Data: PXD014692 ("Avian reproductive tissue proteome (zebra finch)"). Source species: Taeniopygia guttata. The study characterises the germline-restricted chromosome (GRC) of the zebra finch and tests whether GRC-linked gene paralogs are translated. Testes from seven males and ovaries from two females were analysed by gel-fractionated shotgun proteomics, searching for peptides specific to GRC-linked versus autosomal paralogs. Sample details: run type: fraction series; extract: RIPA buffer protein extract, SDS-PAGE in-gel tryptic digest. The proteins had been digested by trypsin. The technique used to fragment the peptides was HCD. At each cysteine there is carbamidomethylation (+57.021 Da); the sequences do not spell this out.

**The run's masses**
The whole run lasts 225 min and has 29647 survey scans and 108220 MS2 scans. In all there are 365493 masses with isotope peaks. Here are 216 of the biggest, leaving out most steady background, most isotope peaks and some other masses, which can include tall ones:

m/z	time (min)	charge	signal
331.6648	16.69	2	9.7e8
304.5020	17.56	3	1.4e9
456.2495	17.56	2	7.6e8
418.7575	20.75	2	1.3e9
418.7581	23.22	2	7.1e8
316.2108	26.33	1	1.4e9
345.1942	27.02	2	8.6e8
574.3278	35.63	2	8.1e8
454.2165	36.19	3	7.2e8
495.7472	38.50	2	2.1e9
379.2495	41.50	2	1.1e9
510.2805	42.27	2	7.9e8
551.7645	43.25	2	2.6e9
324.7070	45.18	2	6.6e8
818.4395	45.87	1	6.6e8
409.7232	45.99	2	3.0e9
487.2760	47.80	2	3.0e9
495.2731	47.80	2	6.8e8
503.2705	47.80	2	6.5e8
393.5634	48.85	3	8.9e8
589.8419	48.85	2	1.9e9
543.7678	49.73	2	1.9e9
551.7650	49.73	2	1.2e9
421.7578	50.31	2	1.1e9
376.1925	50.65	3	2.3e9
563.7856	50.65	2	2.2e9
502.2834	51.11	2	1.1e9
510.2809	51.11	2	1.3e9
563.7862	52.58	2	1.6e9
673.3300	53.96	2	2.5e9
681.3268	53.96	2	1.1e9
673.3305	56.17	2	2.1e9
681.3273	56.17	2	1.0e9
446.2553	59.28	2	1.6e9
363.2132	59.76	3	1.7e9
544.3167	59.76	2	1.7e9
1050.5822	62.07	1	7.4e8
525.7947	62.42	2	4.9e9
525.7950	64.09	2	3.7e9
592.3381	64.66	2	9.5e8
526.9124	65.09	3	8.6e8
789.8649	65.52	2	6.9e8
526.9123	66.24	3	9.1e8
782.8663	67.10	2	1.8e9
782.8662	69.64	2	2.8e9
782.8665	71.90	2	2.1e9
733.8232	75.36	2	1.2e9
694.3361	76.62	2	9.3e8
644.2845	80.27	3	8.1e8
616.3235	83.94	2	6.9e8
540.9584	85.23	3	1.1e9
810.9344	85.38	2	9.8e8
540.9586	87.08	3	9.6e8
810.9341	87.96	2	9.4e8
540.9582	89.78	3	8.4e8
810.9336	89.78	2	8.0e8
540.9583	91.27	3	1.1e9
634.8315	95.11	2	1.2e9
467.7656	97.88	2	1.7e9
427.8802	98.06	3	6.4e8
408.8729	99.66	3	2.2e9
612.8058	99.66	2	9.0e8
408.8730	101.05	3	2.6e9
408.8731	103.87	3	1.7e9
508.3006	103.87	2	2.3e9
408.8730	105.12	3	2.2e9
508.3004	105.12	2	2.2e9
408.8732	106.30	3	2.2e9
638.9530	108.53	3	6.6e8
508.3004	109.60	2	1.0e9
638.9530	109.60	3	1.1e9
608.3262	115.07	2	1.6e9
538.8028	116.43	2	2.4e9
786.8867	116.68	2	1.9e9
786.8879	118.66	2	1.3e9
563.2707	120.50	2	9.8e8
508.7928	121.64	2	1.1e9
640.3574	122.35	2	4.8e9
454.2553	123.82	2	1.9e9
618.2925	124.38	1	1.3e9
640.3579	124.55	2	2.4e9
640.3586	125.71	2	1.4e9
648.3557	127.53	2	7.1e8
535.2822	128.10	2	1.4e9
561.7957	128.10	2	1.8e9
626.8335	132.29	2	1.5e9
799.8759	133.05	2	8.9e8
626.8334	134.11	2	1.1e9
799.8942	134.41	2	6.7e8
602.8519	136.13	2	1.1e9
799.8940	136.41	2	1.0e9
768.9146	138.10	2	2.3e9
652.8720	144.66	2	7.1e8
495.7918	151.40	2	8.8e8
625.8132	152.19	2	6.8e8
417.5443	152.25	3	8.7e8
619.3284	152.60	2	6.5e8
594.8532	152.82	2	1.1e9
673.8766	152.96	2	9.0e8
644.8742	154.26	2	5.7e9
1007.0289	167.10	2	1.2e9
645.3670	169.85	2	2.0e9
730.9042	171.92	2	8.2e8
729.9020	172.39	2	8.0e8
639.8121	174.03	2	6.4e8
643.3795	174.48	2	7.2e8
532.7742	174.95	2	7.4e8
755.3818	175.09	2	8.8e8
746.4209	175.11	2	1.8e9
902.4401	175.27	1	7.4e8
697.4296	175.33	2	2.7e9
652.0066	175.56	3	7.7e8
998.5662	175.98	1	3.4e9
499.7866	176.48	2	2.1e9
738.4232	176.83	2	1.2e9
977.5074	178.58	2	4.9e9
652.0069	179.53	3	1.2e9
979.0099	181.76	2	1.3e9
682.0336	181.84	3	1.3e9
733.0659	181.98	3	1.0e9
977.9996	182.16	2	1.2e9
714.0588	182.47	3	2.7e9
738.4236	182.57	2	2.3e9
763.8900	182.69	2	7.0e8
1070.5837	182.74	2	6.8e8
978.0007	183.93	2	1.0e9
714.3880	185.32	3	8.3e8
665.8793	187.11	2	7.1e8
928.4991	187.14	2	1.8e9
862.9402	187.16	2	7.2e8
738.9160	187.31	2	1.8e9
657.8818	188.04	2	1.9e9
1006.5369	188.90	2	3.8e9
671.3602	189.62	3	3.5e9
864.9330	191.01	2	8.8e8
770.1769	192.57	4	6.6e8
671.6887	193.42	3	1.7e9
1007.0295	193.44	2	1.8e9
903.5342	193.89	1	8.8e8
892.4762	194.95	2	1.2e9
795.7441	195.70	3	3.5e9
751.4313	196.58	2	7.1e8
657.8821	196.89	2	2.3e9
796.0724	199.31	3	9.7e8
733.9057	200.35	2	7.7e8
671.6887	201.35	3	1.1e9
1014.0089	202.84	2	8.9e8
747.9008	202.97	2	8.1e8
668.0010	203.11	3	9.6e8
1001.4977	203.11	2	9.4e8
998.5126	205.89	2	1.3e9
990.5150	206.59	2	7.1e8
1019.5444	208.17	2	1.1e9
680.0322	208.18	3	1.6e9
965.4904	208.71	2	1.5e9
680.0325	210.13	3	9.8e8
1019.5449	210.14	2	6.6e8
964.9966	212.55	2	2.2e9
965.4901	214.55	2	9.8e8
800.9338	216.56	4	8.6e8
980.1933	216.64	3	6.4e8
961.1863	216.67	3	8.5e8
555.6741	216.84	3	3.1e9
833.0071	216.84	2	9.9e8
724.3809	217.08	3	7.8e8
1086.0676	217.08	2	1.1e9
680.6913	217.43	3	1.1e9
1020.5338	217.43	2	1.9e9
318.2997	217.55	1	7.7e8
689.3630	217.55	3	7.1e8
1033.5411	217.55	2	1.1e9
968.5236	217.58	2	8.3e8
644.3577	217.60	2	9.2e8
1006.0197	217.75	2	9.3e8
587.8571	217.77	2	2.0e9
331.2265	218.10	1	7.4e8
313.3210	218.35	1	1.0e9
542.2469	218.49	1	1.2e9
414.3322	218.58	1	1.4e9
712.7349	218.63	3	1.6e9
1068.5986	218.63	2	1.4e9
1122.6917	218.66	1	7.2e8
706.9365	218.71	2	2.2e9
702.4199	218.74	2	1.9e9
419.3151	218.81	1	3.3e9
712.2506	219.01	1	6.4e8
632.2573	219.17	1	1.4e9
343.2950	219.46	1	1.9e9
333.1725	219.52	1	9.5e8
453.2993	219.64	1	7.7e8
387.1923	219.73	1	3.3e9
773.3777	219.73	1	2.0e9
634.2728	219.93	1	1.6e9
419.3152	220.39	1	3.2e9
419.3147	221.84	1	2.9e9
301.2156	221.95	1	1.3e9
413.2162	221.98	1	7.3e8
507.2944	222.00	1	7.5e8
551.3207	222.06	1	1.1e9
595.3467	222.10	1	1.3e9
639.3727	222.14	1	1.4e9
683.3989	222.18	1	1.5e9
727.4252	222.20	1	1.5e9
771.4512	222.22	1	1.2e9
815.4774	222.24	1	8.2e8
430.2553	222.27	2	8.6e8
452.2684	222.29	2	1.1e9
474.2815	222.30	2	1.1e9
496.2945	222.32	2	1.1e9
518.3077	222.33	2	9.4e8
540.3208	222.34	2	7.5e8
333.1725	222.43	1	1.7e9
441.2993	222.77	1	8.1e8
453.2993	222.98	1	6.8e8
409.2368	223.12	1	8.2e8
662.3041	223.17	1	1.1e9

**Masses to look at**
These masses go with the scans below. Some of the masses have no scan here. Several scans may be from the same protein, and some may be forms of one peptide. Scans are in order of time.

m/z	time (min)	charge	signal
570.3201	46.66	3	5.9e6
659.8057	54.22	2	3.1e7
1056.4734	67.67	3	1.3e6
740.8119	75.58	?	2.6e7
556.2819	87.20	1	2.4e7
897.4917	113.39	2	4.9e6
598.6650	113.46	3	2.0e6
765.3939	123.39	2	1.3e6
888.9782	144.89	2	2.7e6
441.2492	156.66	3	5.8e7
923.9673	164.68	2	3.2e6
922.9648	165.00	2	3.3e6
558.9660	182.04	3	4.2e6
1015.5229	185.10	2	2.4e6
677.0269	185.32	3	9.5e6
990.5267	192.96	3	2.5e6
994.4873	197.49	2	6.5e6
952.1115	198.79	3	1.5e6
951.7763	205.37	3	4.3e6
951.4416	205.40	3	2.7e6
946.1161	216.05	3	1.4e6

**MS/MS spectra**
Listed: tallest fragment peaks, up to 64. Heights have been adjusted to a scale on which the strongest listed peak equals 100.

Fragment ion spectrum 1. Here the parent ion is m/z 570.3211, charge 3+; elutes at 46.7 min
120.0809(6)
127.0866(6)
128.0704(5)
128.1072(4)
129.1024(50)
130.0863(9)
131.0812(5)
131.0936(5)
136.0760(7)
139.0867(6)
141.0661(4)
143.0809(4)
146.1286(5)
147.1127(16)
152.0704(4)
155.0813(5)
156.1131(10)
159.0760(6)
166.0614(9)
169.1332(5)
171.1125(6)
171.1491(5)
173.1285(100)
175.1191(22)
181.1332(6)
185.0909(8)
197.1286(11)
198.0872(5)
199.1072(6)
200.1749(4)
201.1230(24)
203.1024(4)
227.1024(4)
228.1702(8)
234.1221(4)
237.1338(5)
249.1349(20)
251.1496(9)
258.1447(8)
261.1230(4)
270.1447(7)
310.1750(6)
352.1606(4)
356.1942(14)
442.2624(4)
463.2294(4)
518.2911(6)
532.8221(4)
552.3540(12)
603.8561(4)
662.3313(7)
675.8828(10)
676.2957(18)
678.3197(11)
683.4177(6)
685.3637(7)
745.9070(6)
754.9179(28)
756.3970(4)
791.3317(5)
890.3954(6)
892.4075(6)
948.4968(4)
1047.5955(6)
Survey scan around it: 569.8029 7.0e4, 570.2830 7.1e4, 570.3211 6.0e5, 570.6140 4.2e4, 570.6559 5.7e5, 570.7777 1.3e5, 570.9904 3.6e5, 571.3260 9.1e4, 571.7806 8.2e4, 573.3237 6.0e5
Matched peaks:
mz,ion
175.1191,y1
683.4177,y6
532.8221,y9^2+
603.8561,y11^2+
675.8828,y13^2+
754.9179,y15^2+
201.1230,b2
258.1447,b3
1047.5955,y9-17
745.9070,y15-18^2+
173.1285,a2
Candidates, best first:
* SLGTGSAAPQRPIVAQR	0.90
From: Microtubule-associated protein RP/EB family member 1 (MAPRE1, A0A674HT09)

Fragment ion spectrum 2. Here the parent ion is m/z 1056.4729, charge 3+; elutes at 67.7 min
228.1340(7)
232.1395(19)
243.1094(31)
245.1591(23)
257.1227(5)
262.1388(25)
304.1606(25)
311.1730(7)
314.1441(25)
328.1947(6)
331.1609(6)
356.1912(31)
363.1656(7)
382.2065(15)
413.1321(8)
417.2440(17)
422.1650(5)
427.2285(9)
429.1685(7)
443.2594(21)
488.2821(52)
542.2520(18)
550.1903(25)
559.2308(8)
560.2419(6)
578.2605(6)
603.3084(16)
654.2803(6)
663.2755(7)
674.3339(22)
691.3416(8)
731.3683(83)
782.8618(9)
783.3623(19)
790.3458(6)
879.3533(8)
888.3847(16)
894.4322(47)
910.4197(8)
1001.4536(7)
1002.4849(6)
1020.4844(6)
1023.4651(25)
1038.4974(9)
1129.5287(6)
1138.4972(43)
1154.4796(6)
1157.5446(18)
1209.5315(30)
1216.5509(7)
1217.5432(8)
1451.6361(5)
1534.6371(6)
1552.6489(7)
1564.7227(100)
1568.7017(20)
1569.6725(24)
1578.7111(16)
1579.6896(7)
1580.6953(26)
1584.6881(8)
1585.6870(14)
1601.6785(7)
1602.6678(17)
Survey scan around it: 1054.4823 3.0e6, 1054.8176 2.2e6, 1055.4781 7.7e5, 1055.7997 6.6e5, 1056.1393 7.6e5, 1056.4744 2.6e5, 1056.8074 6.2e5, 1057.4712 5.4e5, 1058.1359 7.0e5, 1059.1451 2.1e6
Matched peaks: no assignments
Candidates, best first: no reliable match

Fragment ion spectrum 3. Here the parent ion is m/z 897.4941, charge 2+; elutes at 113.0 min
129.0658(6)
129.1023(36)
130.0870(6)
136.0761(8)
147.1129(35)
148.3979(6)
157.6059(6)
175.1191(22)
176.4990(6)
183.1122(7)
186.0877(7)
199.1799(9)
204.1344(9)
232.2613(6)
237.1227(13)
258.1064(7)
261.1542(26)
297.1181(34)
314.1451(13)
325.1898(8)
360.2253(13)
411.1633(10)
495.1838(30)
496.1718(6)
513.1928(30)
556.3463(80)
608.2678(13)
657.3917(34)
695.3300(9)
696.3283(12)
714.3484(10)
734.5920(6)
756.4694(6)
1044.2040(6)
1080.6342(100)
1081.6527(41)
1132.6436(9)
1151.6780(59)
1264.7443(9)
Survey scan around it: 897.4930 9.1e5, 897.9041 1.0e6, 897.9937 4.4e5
Matched peaks:
mz,ion
147.1129,y1
261.1542,y2
360.2253,y3
556.3463,y5
657.3917,y6
756.4694,y7
1080.6342,y10
1151.6780,y11
1264.7443,y12
186.0877,b2
314.1451,b3
714.3484,b7
129.1023,y1-18
130.0870,y1-17
297.1181,b3-17
411.1633,b4-18
513.1928,b5-17
696.3283,b7-18
325.1898,PNL internal
Candidates, best first:
* QGQDTIAPNLVTPVVNK	0.99
From: Microtubule-associated protein RP/EB family member 1 (MAPRE1, A0A674HT09)

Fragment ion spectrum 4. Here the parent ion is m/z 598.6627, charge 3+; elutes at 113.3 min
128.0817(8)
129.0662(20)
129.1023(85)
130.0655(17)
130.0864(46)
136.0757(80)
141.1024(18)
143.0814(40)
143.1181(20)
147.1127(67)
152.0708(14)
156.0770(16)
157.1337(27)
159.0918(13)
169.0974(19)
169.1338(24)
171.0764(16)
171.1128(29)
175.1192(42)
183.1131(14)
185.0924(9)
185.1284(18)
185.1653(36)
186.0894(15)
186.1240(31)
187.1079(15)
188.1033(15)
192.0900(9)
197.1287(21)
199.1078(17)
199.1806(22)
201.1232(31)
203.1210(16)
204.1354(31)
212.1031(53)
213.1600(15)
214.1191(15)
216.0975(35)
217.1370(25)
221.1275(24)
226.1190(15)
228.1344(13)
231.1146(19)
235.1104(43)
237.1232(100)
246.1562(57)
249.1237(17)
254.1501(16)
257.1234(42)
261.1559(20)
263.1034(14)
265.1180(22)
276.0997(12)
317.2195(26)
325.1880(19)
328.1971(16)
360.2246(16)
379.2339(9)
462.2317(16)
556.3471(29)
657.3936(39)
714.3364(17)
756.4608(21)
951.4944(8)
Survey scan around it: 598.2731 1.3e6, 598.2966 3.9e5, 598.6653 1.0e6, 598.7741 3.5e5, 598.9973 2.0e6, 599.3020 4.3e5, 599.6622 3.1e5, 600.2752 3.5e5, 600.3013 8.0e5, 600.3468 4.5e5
Same neutral mass as scan 3, at another charge and at about the same time. Recurring here: that scan's b2, b7, y1, y2, y3, y5, y6 and y7.
Matched peaks:
mz,ion
147.1127,y1
261.1559,y2
360.2246,y3
556.3471,y5
657.3936,y6
756.4608,y7
186.0894,b2
714.3364,b7
129.1023,y1-18
130.0864,y1-17
Candidates, best first:
* QGQDTIAPNLVTPVVNK	0.99
From: Microtubule-associated protein RP/EB family member 1 (MAPRE1, A0A674HT09)

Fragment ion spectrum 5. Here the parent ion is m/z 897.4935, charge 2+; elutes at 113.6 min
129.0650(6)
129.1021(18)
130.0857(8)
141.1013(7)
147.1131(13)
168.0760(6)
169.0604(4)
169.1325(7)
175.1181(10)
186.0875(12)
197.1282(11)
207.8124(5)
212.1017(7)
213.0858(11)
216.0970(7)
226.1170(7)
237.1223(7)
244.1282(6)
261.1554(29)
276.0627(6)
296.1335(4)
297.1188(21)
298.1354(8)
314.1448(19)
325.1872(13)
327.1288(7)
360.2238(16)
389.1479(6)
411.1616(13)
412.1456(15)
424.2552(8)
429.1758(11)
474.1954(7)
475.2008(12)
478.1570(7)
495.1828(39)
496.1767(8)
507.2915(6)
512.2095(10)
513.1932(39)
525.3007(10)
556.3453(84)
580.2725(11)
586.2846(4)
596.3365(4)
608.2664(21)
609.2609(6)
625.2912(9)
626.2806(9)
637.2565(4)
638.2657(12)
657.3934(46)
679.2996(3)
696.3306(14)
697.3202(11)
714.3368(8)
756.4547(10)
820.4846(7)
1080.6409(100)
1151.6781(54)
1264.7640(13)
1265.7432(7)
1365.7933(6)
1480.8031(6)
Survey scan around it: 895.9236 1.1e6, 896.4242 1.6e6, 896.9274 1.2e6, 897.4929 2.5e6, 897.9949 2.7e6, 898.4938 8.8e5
The same precursor as scan 3. The peaks in common include that scan's y2, y3, y5, y6, y7, y10, y11 and y12.
Matched peaks:
mz,ion
147.1131,y1
261.1554,y2
360.2238,y3
556.3453,y5
657.3934,y6
756.4547,y7
1080.6409,y10
1151.6781,y11
1264.7640,y12
186.0875,b2
314.1448,b3
429.1758,b4
714.3368,b7
129.1021,y1-18
130.0857,y1-17
244.1282,y2-17
168.0760,b2-18
169.0604,b2-17
296.1335,b3-18
297.1188,b3-17
411.1616,b4-18
412.1456,b4-17
512.2095,b5-18
513.1932,b5-17
625.2912,b6-18
626.2806,b6-17
696.3306,b7-18
697.3202,b7-17
169.1325,PV-28 internal
197.1282,PV internal
212.1017,PN internal
325.1872,PNL internal
424.2552,PNLV internal
525.3007,PNLVT internal
Candidates, best first:
* QGQDTIAPNLVTPVVNK	0.99
From: Microtubule-associated protein RP/EB family member 1 (MAPRE1, A0A674HT09)

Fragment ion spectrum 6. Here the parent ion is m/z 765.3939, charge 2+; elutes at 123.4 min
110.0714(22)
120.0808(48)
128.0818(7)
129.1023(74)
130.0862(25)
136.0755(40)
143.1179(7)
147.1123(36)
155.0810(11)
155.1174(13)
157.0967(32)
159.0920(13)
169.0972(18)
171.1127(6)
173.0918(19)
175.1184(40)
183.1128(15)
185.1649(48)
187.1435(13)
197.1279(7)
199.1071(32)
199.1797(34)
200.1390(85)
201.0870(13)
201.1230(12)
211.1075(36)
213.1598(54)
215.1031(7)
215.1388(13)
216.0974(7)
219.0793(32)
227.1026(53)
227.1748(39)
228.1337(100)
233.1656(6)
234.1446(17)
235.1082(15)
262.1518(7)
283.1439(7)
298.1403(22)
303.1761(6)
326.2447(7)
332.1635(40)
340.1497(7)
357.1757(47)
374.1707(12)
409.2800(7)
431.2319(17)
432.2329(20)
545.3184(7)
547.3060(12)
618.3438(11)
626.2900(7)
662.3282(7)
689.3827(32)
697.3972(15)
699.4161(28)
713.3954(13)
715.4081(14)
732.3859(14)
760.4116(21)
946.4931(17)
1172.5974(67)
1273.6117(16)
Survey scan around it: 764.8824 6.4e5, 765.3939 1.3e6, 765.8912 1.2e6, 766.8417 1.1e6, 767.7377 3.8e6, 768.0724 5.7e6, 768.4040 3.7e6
Matched peaks: no assignments
Candidates, best first: none found

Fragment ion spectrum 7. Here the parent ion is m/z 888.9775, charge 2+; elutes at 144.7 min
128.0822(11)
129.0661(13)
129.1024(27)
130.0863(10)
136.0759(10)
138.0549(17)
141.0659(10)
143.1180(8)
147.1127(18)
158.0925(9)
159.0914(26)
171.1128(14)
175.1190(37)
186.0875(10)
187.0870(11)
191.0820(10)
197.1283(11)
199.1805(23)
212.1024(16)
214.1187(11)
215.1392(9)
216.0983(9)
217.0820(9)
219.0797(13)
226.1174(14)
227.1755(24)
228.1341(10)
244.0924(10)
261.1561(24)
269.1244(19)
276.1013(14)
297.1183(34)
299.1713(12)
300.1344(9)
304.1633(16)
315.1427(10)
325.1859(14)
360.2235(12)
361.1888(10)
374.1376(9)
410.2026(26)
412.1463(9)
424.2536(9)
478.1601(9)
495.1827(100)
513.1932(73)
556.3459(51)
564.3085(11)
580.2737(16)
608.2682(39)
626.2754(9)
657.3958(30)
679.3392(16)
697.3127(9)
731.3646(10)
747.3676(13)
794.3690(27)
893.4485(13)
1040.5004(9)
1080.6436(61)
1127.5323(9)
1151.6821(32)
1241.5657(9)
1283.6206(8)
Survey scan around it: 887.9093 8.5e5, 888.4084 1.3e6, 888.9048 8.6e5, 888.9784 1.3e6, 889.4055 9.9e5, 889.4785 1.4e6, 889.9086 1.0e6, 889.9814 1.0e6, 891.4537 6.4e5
Compared with scan 4, this peptide measures about 17.03 Da lighter. The peaks in common include scan 4's y1, y2, y3, y5 and y6. Shifted by that mass: scan 4's b7 to 697.3127.
Matched peaks:
mz,ion
147.1127,y1
261.1561,y2
360.2235,y3
556.3459,y5
657.3958,y6
1080.6436,y10
1151.6821,y11
297.1183,b3
412.1463,b4
513.1932,b5
626.2754,b6
697.3127,b7
794.3690,b8
129.1024,y1-18
130.0863,y1-17
495.1827,b5-18
608.2682,b6-18
141.0659,a2
269.1244,a3
158.0925,GQ-28 internal
186.0875,GQ internal
197.1283,PV internal
212.1024,PN internal
214.1187,VN internal
215.1392,TI internal
216.0983,QD-28 internal
217.0820,DT internal
228.1341,NL internal
244.0924,QD internal
325.1859,PNL internal
424.2536,PNLV internal
Candidates, best first:
* [-17.0265]-QGQDTIAPNLVTPVVNK	0.99
From: Microtubule-associated protein RP/EB family member 1 (MAPRE1, A0A674HT09)

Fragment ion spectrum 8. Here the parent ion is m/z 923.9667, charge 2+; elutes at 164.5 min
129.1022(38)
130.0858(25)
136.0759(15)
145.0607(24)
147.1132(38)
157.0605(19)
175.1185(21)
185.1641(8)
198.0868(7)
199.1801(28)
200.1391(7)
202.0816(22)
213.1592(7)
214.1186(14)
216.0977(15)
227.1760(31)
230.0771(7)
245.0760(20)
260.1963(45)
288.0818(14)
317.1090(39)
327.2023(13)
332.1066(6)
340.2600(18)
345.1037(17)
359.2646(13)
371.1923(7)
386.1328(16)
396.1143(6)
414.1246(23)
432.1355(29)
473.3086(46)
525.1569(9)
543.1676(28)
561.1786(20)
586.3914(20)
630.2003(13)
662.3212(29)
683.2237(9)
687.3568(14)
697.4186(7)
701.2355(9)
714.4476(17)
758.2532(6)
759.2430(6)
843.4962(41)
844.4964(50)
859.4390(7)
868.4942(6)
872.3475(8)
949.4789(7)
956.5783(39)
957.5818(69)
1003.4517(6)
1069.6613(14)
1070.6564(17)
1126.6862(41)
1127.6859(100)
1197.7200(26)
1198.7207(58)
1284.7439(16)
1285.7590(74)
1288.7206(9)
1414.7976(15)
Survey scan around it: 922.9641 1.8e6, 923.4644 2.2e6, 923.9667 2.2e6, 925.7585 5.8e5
Matched peaks:
mz,ion
147.1132,y1
260.1963,y2
359.2646,y3
473.3086,y4
586.3914,y5
714.4476,y6
843.4962,y7
956.5783,y8
1069.6613,y9
1126.6862,y10
1197.7200,y11
1284.7439,y12
145.0607,b2
202.0816,b3
317.1090,b4
432.1355,b5
561.1786,b6
129.1022,y1-18
130.0858,y1-17
697.4186,y6-17
414.1246,b5-18
543.1676,b6-18
630.2003,b7-18
701.2355,b8-18
758.2532,b9-18
185.1641,VL-28 internal
198.0868,SAG-18 internal
199.1801,LI-28 internal
213.1592,VL internal
214.1186,NV internal
216.0977,SAG internal
227.1760,LI internal
230.0771,GGD internal
245.0760,DE internal
288.0818,GDD internal
327.2023,INV internal
332.1066,DES internal
345.1037,GGDD internal
371.1923,IEQ internal
844.4964,y7 isotope
957.5818,y8 isotope
1070.6564,y9 isotope
1127.6859,y10 isotope
1198.7207,y11 isotope
Candidates, best first:
* SGGDDESAGLIEQINVLK as its M+2 isotope	0.99
From: Microtubule-associated protein RP/EB family member 1 (MAPRE1, A0A674HT09)

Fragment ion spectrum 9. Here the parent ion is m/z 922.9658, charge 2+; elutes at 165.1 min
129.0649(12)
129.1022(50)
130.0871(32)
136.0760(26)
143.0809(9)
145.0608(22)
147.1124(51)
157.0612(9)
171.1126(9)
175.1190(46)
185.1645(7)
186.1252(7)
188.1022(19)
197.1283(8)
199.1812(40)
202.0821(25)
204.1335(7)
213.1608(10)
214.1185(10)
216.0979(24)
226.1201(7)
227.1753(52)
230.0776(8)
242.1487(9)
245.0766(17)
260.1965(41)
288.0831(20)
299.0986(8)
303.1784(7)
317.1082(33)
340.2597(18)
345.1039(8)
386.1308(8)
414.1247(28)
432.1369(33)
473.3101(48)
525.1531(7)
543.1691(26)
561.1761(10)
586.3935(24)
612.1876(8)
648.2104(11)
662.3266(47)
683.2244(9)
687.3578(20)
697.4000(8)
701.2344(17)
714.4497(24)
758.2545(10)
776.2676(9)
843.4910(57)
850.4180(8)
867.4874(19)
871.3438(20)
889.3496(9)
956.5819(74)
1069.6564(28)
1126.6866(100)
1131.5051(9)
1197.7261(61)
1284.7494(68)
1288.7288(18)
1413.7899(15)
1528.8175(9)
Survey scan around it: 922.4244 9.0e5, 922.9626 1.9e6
Matched peaks:
mz,ion
147.1124,y1
260.1965,y2
473.3101,y4
586.3935,y5
714.4497,y6
843.4910,y7
956.5819,y8
1069.6564,y9
1126.6866,y10
1197.7261,y11
1284.7494,y12
1413.7899,y13
1528.8175,y14
145.0608,b2
202.0821,b3
317.1082,b4
432.1369,b5
561.1761,b6
648.2104,b7
776.2676,b9
889.3496,b10
129.1022,y1-18
130.0871,y1-17
299.0986,b4-18
414.1247,b5-18
543.1691,b6-18
701.2344,b8-18
758.2545,b9-18
871.3438,b10-18
129.0649,AG internal
171.1126,GL internal
185.1645,VL-28 internal
186.1252,NV-28 internal
199.1812,LI-28 internal
213.1608,VL internal
214.1185,NV internal
216.0979,SAG internal
227.1753,LI internal
230.0776,GGD internal
242.1487,QI internal
245.0766,DE internal
288.0831,GDD internal
345.1039,GGDD internal
Candidates, best first:
* SGGDDESAGLIEQINVLK	0.99
From: Microtubule-associated protein RP/EB family member 1 (MAPRE1, A0A674HT09)

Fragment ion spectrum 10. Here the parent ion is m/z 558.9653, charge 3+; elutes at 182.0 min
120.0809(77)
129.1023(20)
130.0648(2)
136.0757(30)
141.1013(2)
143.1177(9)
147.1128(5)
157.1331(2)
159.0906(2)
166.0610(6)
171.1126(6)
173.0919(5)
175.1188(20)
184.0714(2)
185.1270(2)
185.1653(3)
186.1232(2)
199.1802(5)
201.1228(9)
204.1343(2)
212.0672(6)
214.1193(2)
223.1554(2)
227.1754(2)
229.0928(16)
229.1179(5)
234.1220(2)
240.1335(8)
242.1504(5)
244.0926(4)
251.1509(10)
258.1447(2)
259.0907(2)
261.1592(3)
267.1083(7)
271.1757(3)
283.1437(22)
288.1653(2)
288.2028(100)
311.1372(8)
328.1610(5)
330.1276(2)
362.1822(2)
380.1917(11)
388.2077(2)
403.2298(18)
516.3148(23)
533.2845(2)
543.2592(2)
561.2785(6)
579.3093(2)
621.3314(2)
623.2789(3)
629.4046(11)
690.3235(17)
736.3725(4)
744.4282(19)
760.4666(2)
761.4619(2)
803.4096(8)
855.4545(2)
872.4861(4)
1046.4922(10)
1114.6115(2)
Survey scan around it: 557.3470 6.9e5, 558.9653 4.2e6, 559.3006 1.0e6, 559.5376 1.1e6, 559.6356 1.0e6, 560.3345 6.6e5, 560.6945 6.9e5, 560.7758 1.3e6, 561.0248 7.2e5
Matched peaks:
mz,ion
175.1188,y1
288.2028,y2
403.2298,y3
516.3148,y4
629.4046,y5
744.4282,y6
872.4861,y7
1114.6115,y9
311.1372,b2
561.2785,b4
690.3235,b5
803.4096,b6
1046.4922,b8
271.1757,y2-17
855.4545,y7-17
283.1437,a2
533.2845,a4
199.1802,LI-28 internal
201.1228,DL-28 internal
223.1554,IH-28 internal
227.1754,LI internal
229.1179,DL internal
242.1504,IQ internal
244.0926,QD internal
251.1509,IH internal
267.1083,HE internal
362.1822,IHE-18 internal
380.1917,IHE internal
543.2592,YIHE internal
120.0809,imm(F)
136.0757,imm(Y)
Candidates, best first:
* FYIHEIQDLIDIR	0.99
From: HECT-type E3 ubiquitin transferase (HERC4, H0YZB9)

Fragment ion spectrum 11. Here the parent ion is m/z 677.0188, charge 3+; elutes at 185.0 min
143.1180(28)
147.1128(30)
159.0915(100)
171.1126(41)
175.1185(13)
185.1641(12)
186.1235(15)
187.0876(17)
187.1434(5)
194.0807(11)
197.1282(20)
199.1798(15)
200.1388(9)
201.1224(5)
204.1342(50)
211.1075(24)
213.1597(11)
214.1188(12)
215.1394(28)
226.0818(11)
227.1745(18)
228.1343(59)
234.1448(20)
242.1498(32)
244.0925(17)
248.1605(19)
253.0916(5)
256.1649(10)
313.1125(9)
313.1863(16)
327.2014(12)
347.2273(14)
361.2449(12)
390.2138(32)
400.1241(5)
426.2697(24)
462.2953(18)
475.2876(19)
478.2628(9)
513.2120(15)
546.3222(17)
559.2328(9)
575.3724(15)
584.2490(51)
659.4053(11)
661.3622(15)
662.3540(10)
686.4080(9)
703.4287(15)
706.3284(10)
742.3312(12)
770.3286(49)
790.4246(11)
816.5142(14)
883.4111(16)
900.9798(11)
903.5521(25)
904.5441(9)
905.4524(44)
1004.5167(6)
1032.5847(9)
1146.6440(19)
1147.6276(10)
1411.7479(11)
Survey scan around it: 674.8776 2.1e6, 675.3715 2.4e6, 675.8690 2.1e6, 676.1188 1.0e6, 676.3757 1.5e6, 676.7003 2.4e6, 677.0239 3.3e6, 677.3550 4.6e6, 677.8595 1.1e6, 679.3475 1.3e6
Matched peaks:
mz,ion
147.1128,y1
248.1605,y2
361.2449,y3
462.2953,y4
575.3724,y5
703.4287,y6
816.5142,y7
903.5521,y8
1032.5847,y9
1146.6440,y10
253.0916,b2
400.1241,b3
513.2120,b4
584.2490,b5
770.3286,b6
883.4111,b7
686.4080,y6-17
706.3284,b6-64
742.3312,a6
159.0915,imm(W)
Candidates, best first:
* HDM[+15.9949]LAWINESLQLTLTK	0.99
From: Microtubule-associated protein RP/EB family member 1 (MAPRE1, A0A674HT09)

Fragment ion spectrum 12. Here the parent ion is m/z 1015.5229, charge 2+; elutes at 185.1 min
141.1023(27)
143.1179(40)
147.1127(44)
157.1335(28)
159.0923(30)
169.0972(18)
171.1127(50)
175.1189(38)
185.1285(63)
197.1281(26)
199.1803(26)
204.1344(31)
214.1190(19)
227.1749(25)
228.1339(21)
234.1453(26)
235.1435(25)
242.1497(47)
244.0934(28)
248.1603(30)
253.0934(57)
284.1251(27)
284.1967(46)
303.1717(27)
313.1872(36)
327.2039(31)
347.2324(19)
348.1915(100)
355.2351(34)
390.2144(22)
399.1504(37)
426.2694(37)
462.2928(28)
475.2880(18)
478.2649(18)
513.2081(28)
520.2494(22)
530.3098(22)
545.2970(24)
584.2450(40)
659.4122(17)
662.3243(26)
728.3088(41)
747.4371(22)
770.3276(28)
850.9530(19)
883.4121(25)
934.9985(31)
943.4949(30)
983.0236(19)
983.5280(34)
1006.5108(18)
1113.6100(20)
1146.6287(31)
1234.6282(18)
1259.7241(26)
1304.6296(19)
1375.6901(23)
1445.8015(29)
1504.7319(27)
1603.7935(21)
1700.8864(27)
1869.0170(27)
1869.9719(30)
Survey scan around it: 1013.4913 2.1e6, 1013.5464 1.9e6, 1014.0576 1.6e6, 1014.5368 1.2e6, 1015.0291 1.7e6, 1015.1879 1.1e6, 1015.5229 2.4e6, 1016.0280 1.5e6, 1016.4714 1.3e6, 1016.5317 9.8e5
Matched peaks:
mz,ion
147.1127,y1
248.1603,y2
462.2928,y4
1146.6287,y10
1259.7241,y11
1445.8015,y12
253.0934,b2
513.2081,b4
584.2450,b5
770.3276,b6
883.4121,b7
520.2494,b5-64
983.0236,precursor-64^2+
1006.5108,precursor-17^2+
355.2351,LQL internal
159.0923,imm(W)
983.5280,precursor-64^2+ isotope
Candidates, best first:
* HDM[+15.9949]LAWINESLQLTLTK as its M+1 isotope	0.99
From: Microtubule-associated protein RP/EB family member 1 (MAPRE1, A0A674HT09)

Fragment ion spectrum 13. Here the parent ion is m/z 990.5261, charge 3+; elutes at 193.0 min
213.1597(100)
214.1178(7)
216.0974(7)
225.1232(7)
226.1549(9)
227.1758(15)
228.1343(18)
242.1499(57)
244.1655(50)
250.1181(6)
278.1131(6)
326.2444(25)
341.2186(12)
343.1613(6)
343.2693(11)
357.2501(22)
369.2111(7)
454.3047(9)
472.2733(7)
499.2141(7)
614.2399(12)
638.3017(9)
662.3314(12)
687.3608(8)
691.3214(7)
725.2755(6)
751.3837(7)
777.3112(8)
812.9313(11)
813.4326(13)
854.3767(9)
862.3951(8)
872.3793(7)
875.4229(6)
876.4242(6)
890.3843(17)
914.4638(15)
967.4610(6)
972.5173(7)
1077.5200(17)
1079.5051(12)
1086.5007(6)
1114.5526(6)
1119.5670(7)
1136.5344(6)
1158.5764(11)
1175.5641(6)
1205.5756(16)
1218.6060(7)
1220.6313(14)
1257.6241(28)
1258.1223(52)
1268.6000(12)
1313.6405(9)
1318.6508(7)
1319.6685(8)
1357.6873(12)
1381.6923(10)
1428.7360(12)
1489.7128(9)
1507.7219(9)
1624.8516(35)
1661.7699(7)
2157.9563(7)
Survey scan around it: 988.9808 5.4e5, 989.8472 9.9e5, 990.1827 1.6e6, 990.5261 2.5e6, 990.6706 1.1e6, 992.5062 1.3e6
Matched peaks:
mz,ion
244.1655,y2
357.2501,y3
472.2733,y4
1220.6313,y10
1357.6873,y11
1428.7360,y12
1624.8516,y14
812.9313,y14^2+
1158.5764,y21^2+
1257.6241,y23^2+
213.1597,b2
326.2444,b3
454.3047,b4
226.1549,y2-18
341.2186,y6-17^2+
216.0974,TGG internal
227.1758,LL internal
228.1343,NL internal
242.1499,IQ internal
499.2141,PTGGGE internal
813.4326,y14^2+ isotope
1258.1223,y23^2+ isotope
Candidates, best first:
* LVIQPTGGGEDYLPVAHTCFNLLDLPK as its M+2 isotope	0.90
From: HECT-type E3 ubiquitin transferase (HERC4, H0YZB9)

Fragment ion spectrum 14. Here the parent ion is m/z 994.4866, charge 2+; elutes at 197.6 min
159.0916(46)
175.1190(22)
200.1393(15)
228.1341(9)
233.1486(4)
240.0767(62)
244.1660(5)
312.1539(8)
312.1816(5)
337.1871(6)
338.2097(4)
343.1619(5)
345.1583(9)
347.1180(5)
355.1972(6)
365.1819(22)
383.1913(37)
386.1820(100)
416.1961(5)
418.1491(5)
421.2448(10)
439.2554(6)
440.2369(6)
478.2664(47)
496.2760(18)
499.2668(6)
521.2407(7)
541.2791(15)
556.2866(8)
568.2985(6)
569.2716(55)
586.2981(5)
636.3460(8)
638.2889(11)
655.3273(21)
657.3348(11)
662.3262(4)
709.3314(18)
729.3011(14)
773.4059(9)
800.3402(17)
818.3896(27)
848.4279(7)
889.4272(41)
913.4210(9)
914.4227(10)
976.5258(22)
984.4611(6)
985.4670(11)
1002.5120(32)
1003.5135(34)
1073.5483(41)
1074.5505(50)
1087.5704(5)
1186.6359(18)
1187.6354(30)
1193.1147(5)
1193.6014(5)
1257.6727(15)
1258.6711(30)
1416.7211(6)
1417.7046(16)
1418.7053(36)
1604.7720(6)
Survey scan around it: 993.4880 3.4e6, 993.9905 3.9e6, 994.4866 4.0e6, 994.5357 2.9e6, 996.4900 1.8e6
Matched peaks: no assignments
Candidates, best first: none found

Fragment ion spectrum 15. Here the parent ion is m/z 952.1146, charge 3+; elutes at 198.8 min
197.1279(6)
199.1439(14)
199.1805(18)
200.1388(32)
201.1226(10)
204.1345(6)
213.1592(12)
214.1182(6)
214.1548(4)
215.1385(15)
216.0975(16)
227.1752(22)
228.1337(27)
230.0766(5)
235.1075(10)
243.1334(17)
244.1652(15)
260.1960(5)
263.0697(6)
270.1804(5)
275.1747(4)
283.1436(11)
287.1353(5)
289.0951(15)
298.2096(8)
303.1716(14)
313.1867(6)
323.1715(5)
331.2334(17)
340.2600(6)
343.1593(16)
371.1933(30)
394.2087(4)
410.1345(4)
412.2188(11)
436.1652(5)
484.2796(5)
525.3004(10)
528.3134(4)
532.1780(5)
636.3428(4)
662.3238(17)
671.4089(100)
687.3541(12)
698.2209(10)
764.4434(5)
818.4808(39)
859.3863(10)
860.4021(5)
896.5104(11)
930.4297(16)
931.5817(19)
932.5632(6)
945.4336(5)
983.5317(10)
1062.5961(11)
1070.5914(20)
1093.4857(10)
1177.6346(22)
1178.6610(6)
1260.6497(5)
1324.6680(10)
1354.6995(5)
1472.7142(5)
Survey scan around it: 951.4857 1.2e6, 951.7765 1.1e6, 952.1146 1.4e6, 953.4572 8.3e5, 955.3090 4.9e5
Matched peaks:
mz,ion
260.1960,y2
331.2334,y3
671.4089,y7
818.4808,y8
1062.5961,y10
1177.6346,y11
1324.6680,y12
243.1334,b2
371.1933,b3
484.2796,b4
859.3863,b8
930.4297,b9
1093.4857,b10
215.1385,a2
945.4336,precursor-18^3+
216.0975,SGA internal
287.1353,SGAA internal
410.1345,FM[+15.9949]D internal
412.2188,PGSVA internal
436.1652,CQF internal
525.3004,PGSVAL internal
Candidates, best first:
* IEQLCSGAAYCQFM[+15.9949]DMLFPGSVALK as its M+2 isotope	0.98
From: Microtubule-associated protein RP/EB family member 1 (MAPRE1, A0A674HT09)

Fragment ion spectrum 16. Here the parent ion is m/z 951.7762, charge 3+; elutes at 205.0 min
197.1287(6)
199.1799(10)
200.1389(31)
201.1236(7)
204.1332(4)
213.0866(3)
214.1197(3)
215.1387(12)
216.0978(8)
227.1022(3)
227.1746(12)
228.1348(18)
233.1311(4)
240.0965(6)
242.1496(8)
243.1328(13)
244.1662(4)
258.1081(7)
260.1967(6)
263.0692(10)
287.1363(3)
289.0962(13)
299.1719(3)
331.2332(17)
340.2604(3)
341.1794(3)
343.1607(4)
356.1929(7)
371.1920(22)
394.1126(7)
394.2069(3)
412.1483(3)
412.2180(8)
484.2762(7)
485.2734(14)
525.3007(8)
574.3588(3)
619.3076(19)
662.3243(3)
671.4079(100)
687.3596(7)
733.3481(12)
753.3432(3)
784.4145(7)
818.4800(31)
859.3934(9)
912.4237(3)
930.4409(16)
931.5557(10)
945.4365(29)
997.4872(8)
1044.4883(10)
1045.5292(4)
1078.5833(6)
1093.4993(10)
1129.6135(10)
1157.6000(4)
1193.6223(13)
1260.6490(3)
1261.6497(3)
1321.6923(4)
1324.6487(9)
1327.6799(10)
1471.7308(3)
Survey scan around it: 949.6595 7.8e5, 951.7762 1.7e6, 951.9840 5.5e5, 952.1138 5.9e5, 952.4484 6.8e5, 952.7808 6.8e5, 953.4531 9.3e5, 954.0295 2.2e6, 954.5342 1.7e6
Matched peaks:
mz,ion
260.1967,y2
331.2332,y3
574.3588,y6
671.4079,y7
818.4800,y8
931.5557,y9
1078.5833,y10
1193.6223,y11
1324.6487,y12
1471.7308,y13
243.1328,b2
371.1920,b3
484.2762,b4
859.3934,b8
930.4409,b9
1093.4993,b10
912.4237,b9-18
215.1387,a2
945.4365,precursor-18^3+
216.0978,SGA internal
240.0965,EQ-18 internal
242.1496,QL internal
258.1081,EQ internal
263.0692,DM[+15.9949] internal
287.1363,SGAA internal
289.0962,CQ internal
341.1794,PGSV internal
394.1126,MDM[+15.9949] internal
412.2180,PGSVA internal
525.3007,PGSVAL internal
Candidates, best first:
* IEQLCSGAAYCQFMDM[+15.9949]LFPGSVALK as its M+1 isotope	0.98
From: Microtubule-associated protein RP/EB family member 1 (MAPRE1, A0A674HT09)

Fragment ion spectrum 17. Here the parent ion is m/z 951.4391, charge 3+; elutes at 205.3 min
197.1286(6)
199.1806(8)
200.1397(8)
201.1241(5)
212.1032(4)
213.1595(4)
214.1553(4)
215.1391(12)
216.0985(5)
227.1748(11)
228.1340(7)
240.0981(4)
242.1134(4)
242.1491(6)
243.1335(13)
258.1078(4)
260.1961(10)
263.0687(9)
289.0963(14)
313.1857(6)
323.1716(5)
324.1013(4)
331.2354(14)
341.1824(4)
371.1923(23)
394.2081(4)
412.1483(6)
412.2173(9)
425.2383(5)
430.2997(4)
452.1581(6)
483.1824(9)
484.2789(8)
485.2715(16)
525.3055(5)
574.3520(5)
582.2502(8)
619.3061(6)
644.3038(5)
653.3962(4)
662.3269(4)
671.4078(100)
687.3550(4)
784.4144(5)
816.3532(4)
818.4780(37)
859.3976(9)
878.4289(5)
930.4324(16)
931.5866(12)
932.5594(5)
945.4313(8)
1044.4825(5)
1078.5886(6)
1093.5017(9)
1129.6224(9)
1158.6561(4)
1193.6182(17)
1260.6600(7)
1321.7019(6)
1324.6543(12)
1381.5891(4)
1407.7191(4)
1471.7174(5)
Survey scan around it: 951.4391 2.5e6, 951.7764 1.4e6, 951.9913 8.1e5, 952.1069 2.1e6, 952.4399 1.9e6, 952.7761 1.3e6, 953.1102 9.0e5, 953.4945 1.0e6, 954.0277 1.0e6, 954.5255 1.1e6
Matched peaks:
mz,ion
260.1961,y2
331.2354,y3
430.2997,y4
574.3520,y6
671.4078,y7
818.4780,y8
1078.5886,y10
1193.6182,y11
1324.6543,y12
1471.7174,y13
243.1335,b2
371.1923,b3
484.2789,b4
644.3038,b5
859.3976,b8
930.4324,b9
1093.5017,b10
1381.5891,b12
653.3962,y7-18
1129.6224,y11-64
1260.6600,y12-64
215.1391,a2
945.4313,precursor-18^3+
214.1553,QL-28 internal
216.0985,SGA internal
240.0981,EQ-18 internal
242.1134,PGS internal
242.1491,QL internal
258.1078,EQ internal
263.0687,DM[+15.9949] internal
289.0963,CQ internal
324.1013,YC internal
341.1824,PGSV internal
412.2173,PGSVA internal
452.1581,YCQ internal
525.3055,PGSVAL internal
Candidates, best first:
* IEQLCSGAAYCQFMDM[+15.9949]LFPGSVALK	0.99
From: Microtubule-associated protein RP/EB family member 1 (MAPRE1, A0A674HT09)

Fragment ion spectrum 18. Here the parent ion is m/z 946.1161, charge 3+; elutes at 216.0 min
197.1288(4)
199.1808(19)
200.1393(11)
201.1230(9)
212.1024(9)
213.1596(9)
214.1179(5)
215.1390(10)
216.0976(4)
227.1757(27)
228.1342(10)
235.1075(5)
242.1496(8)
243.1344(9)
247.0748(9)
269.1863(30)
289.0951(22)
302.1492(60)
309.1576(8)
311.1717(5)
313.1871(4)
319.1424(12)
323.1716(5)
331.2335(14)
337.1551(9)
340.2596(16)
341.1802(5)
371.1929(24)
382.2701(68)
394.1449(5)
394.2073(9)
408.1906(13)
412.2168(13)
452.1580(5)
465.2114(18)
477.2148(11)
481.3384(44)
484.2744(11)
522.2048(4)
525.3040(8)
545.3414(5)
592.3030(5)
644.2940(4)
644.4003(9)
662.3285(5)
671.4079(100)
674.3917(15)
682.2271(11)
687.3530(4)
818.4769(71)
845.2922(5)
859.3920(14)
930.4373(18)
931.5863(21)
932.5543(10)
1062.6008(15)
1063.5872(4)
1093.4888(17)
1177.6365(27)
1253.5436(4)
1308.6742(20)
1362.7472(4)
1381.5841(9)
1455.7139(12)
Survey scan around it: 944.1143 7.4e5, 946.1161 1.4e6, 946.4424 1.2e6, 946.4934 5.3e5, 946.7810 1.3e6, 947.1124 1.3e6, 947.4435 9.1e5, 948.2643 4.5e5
Compared with scan 17, this peptide measures about 15.97 Da lighter. Shared peaks include scan 17's b4, b8, b9, b10, b12, y3, y7 and y8. Shifted by that mass: scan 17's y10 to 1062.6008, y11 to 1177.6365, y12 to 1308.6742.
Matched peaks:
mz,ion
331.2335,y3
671.4079,y7
818.4769,y8
1062.6008,y10
1177.6365,y11
1308.6742,y12
1455.7139,y13
243.1344,b2
371.1929,b3
484.2744,b4
859.3920,b8
930.4373,b9
1093.4888,b10
1253.5436,b11
1381.5841,b12
215.1390,a2
216.0976,SGA internal
302.1492,FPG internal
341.1802,PGSV internal
394.1449,FMD internal
412.2168,PGSVA internal
452.1580,YCQ internal
522.2048,QFMD internal
525.3040,PGSVAL internal
Candidates, best first:
* IEQLCSGAAYCQFMDMLFPGSVALK	0.99
From: Microtubule-associated protein RP/EB family member 1 (MAPRE1, A0A674HT09)

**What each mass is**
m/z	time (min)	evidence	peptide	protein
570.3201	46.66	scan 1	SLGTGSAAPQRPIVAQR	MAPRE1
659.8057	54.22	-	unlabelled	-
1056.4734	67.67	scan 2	unlabelled	-
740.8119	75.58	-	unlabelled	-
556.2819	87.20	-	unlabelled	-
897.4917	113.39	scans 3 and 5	QGQDTIAPNLVTPVVNK	MAPRE1
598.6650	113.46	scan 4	QGQDTIAPNLVTPVVNK	MAPRE1
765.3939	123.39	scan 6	unlabelled	-
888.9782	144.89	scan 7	[-17.0265]-QGQDTIAPNLVTPVVNK	MAPRE1
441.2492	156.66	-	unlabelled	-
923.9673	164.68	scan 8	SGGDDESAGLIEQINVLK as its M+2 isotope	MAPRE1
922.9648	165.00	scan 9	SGGDDESAGLIEQINVLK	MAPRE1
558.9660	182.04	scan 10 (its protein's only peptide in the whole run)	FYIHEIQDLIDIR	HERC4 (rests on one peptide)
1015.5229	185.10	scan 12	HDM[+15.9949]LAWINESLQLTLTK as its M+1 isotope	MAPRE1
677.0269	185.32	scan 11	HDM[+15.9949]LAWINESLQLTLTK	MAPRE1
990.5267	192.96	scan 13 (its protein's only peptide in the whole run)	LVIQPTGGGEDYLPVAHTCFNLLDLPK as its M+2 isotope	HERC4 (rests on one peptide)
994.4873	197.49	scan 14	unlabelled	-
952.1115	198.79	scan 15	IEQLCSGAAYCQFM[+15.9949]DMLFPGSVALK as its M+2 isotope	MAPRE1
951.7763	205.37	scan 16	IEQLCSGAAYCQFMDM[+15.9949]LFPGSVALK as its M+1 isotope	MAPRE1
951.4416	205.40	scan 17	IEQLCSGAAYCQFMDM[+15.9949]LFPGSVALK	MAPRE1
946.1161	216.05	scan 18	IEQLCSGAAYCQFMDMLFPGSVALK	MAPRE1

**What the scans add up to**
- Scans 1, 3, 4, 5, 7, 8, 9, 11, 12, 15, 16, 17 and 18: 5 peptides of Microtubule-associated protein RP/EB family member 1 (MAPRE1, A0A674HT09). These scans cover residues 46-87, 159-175, 179-195 and 210-227 of its 291 residues.
- Scans 10 and 13: 2 peptides of HECT-type E3 ubiquitin transferase (HERC4, H0YZB9). These scans cover residues 615-627 and 1006-1032 of its 1056 residues.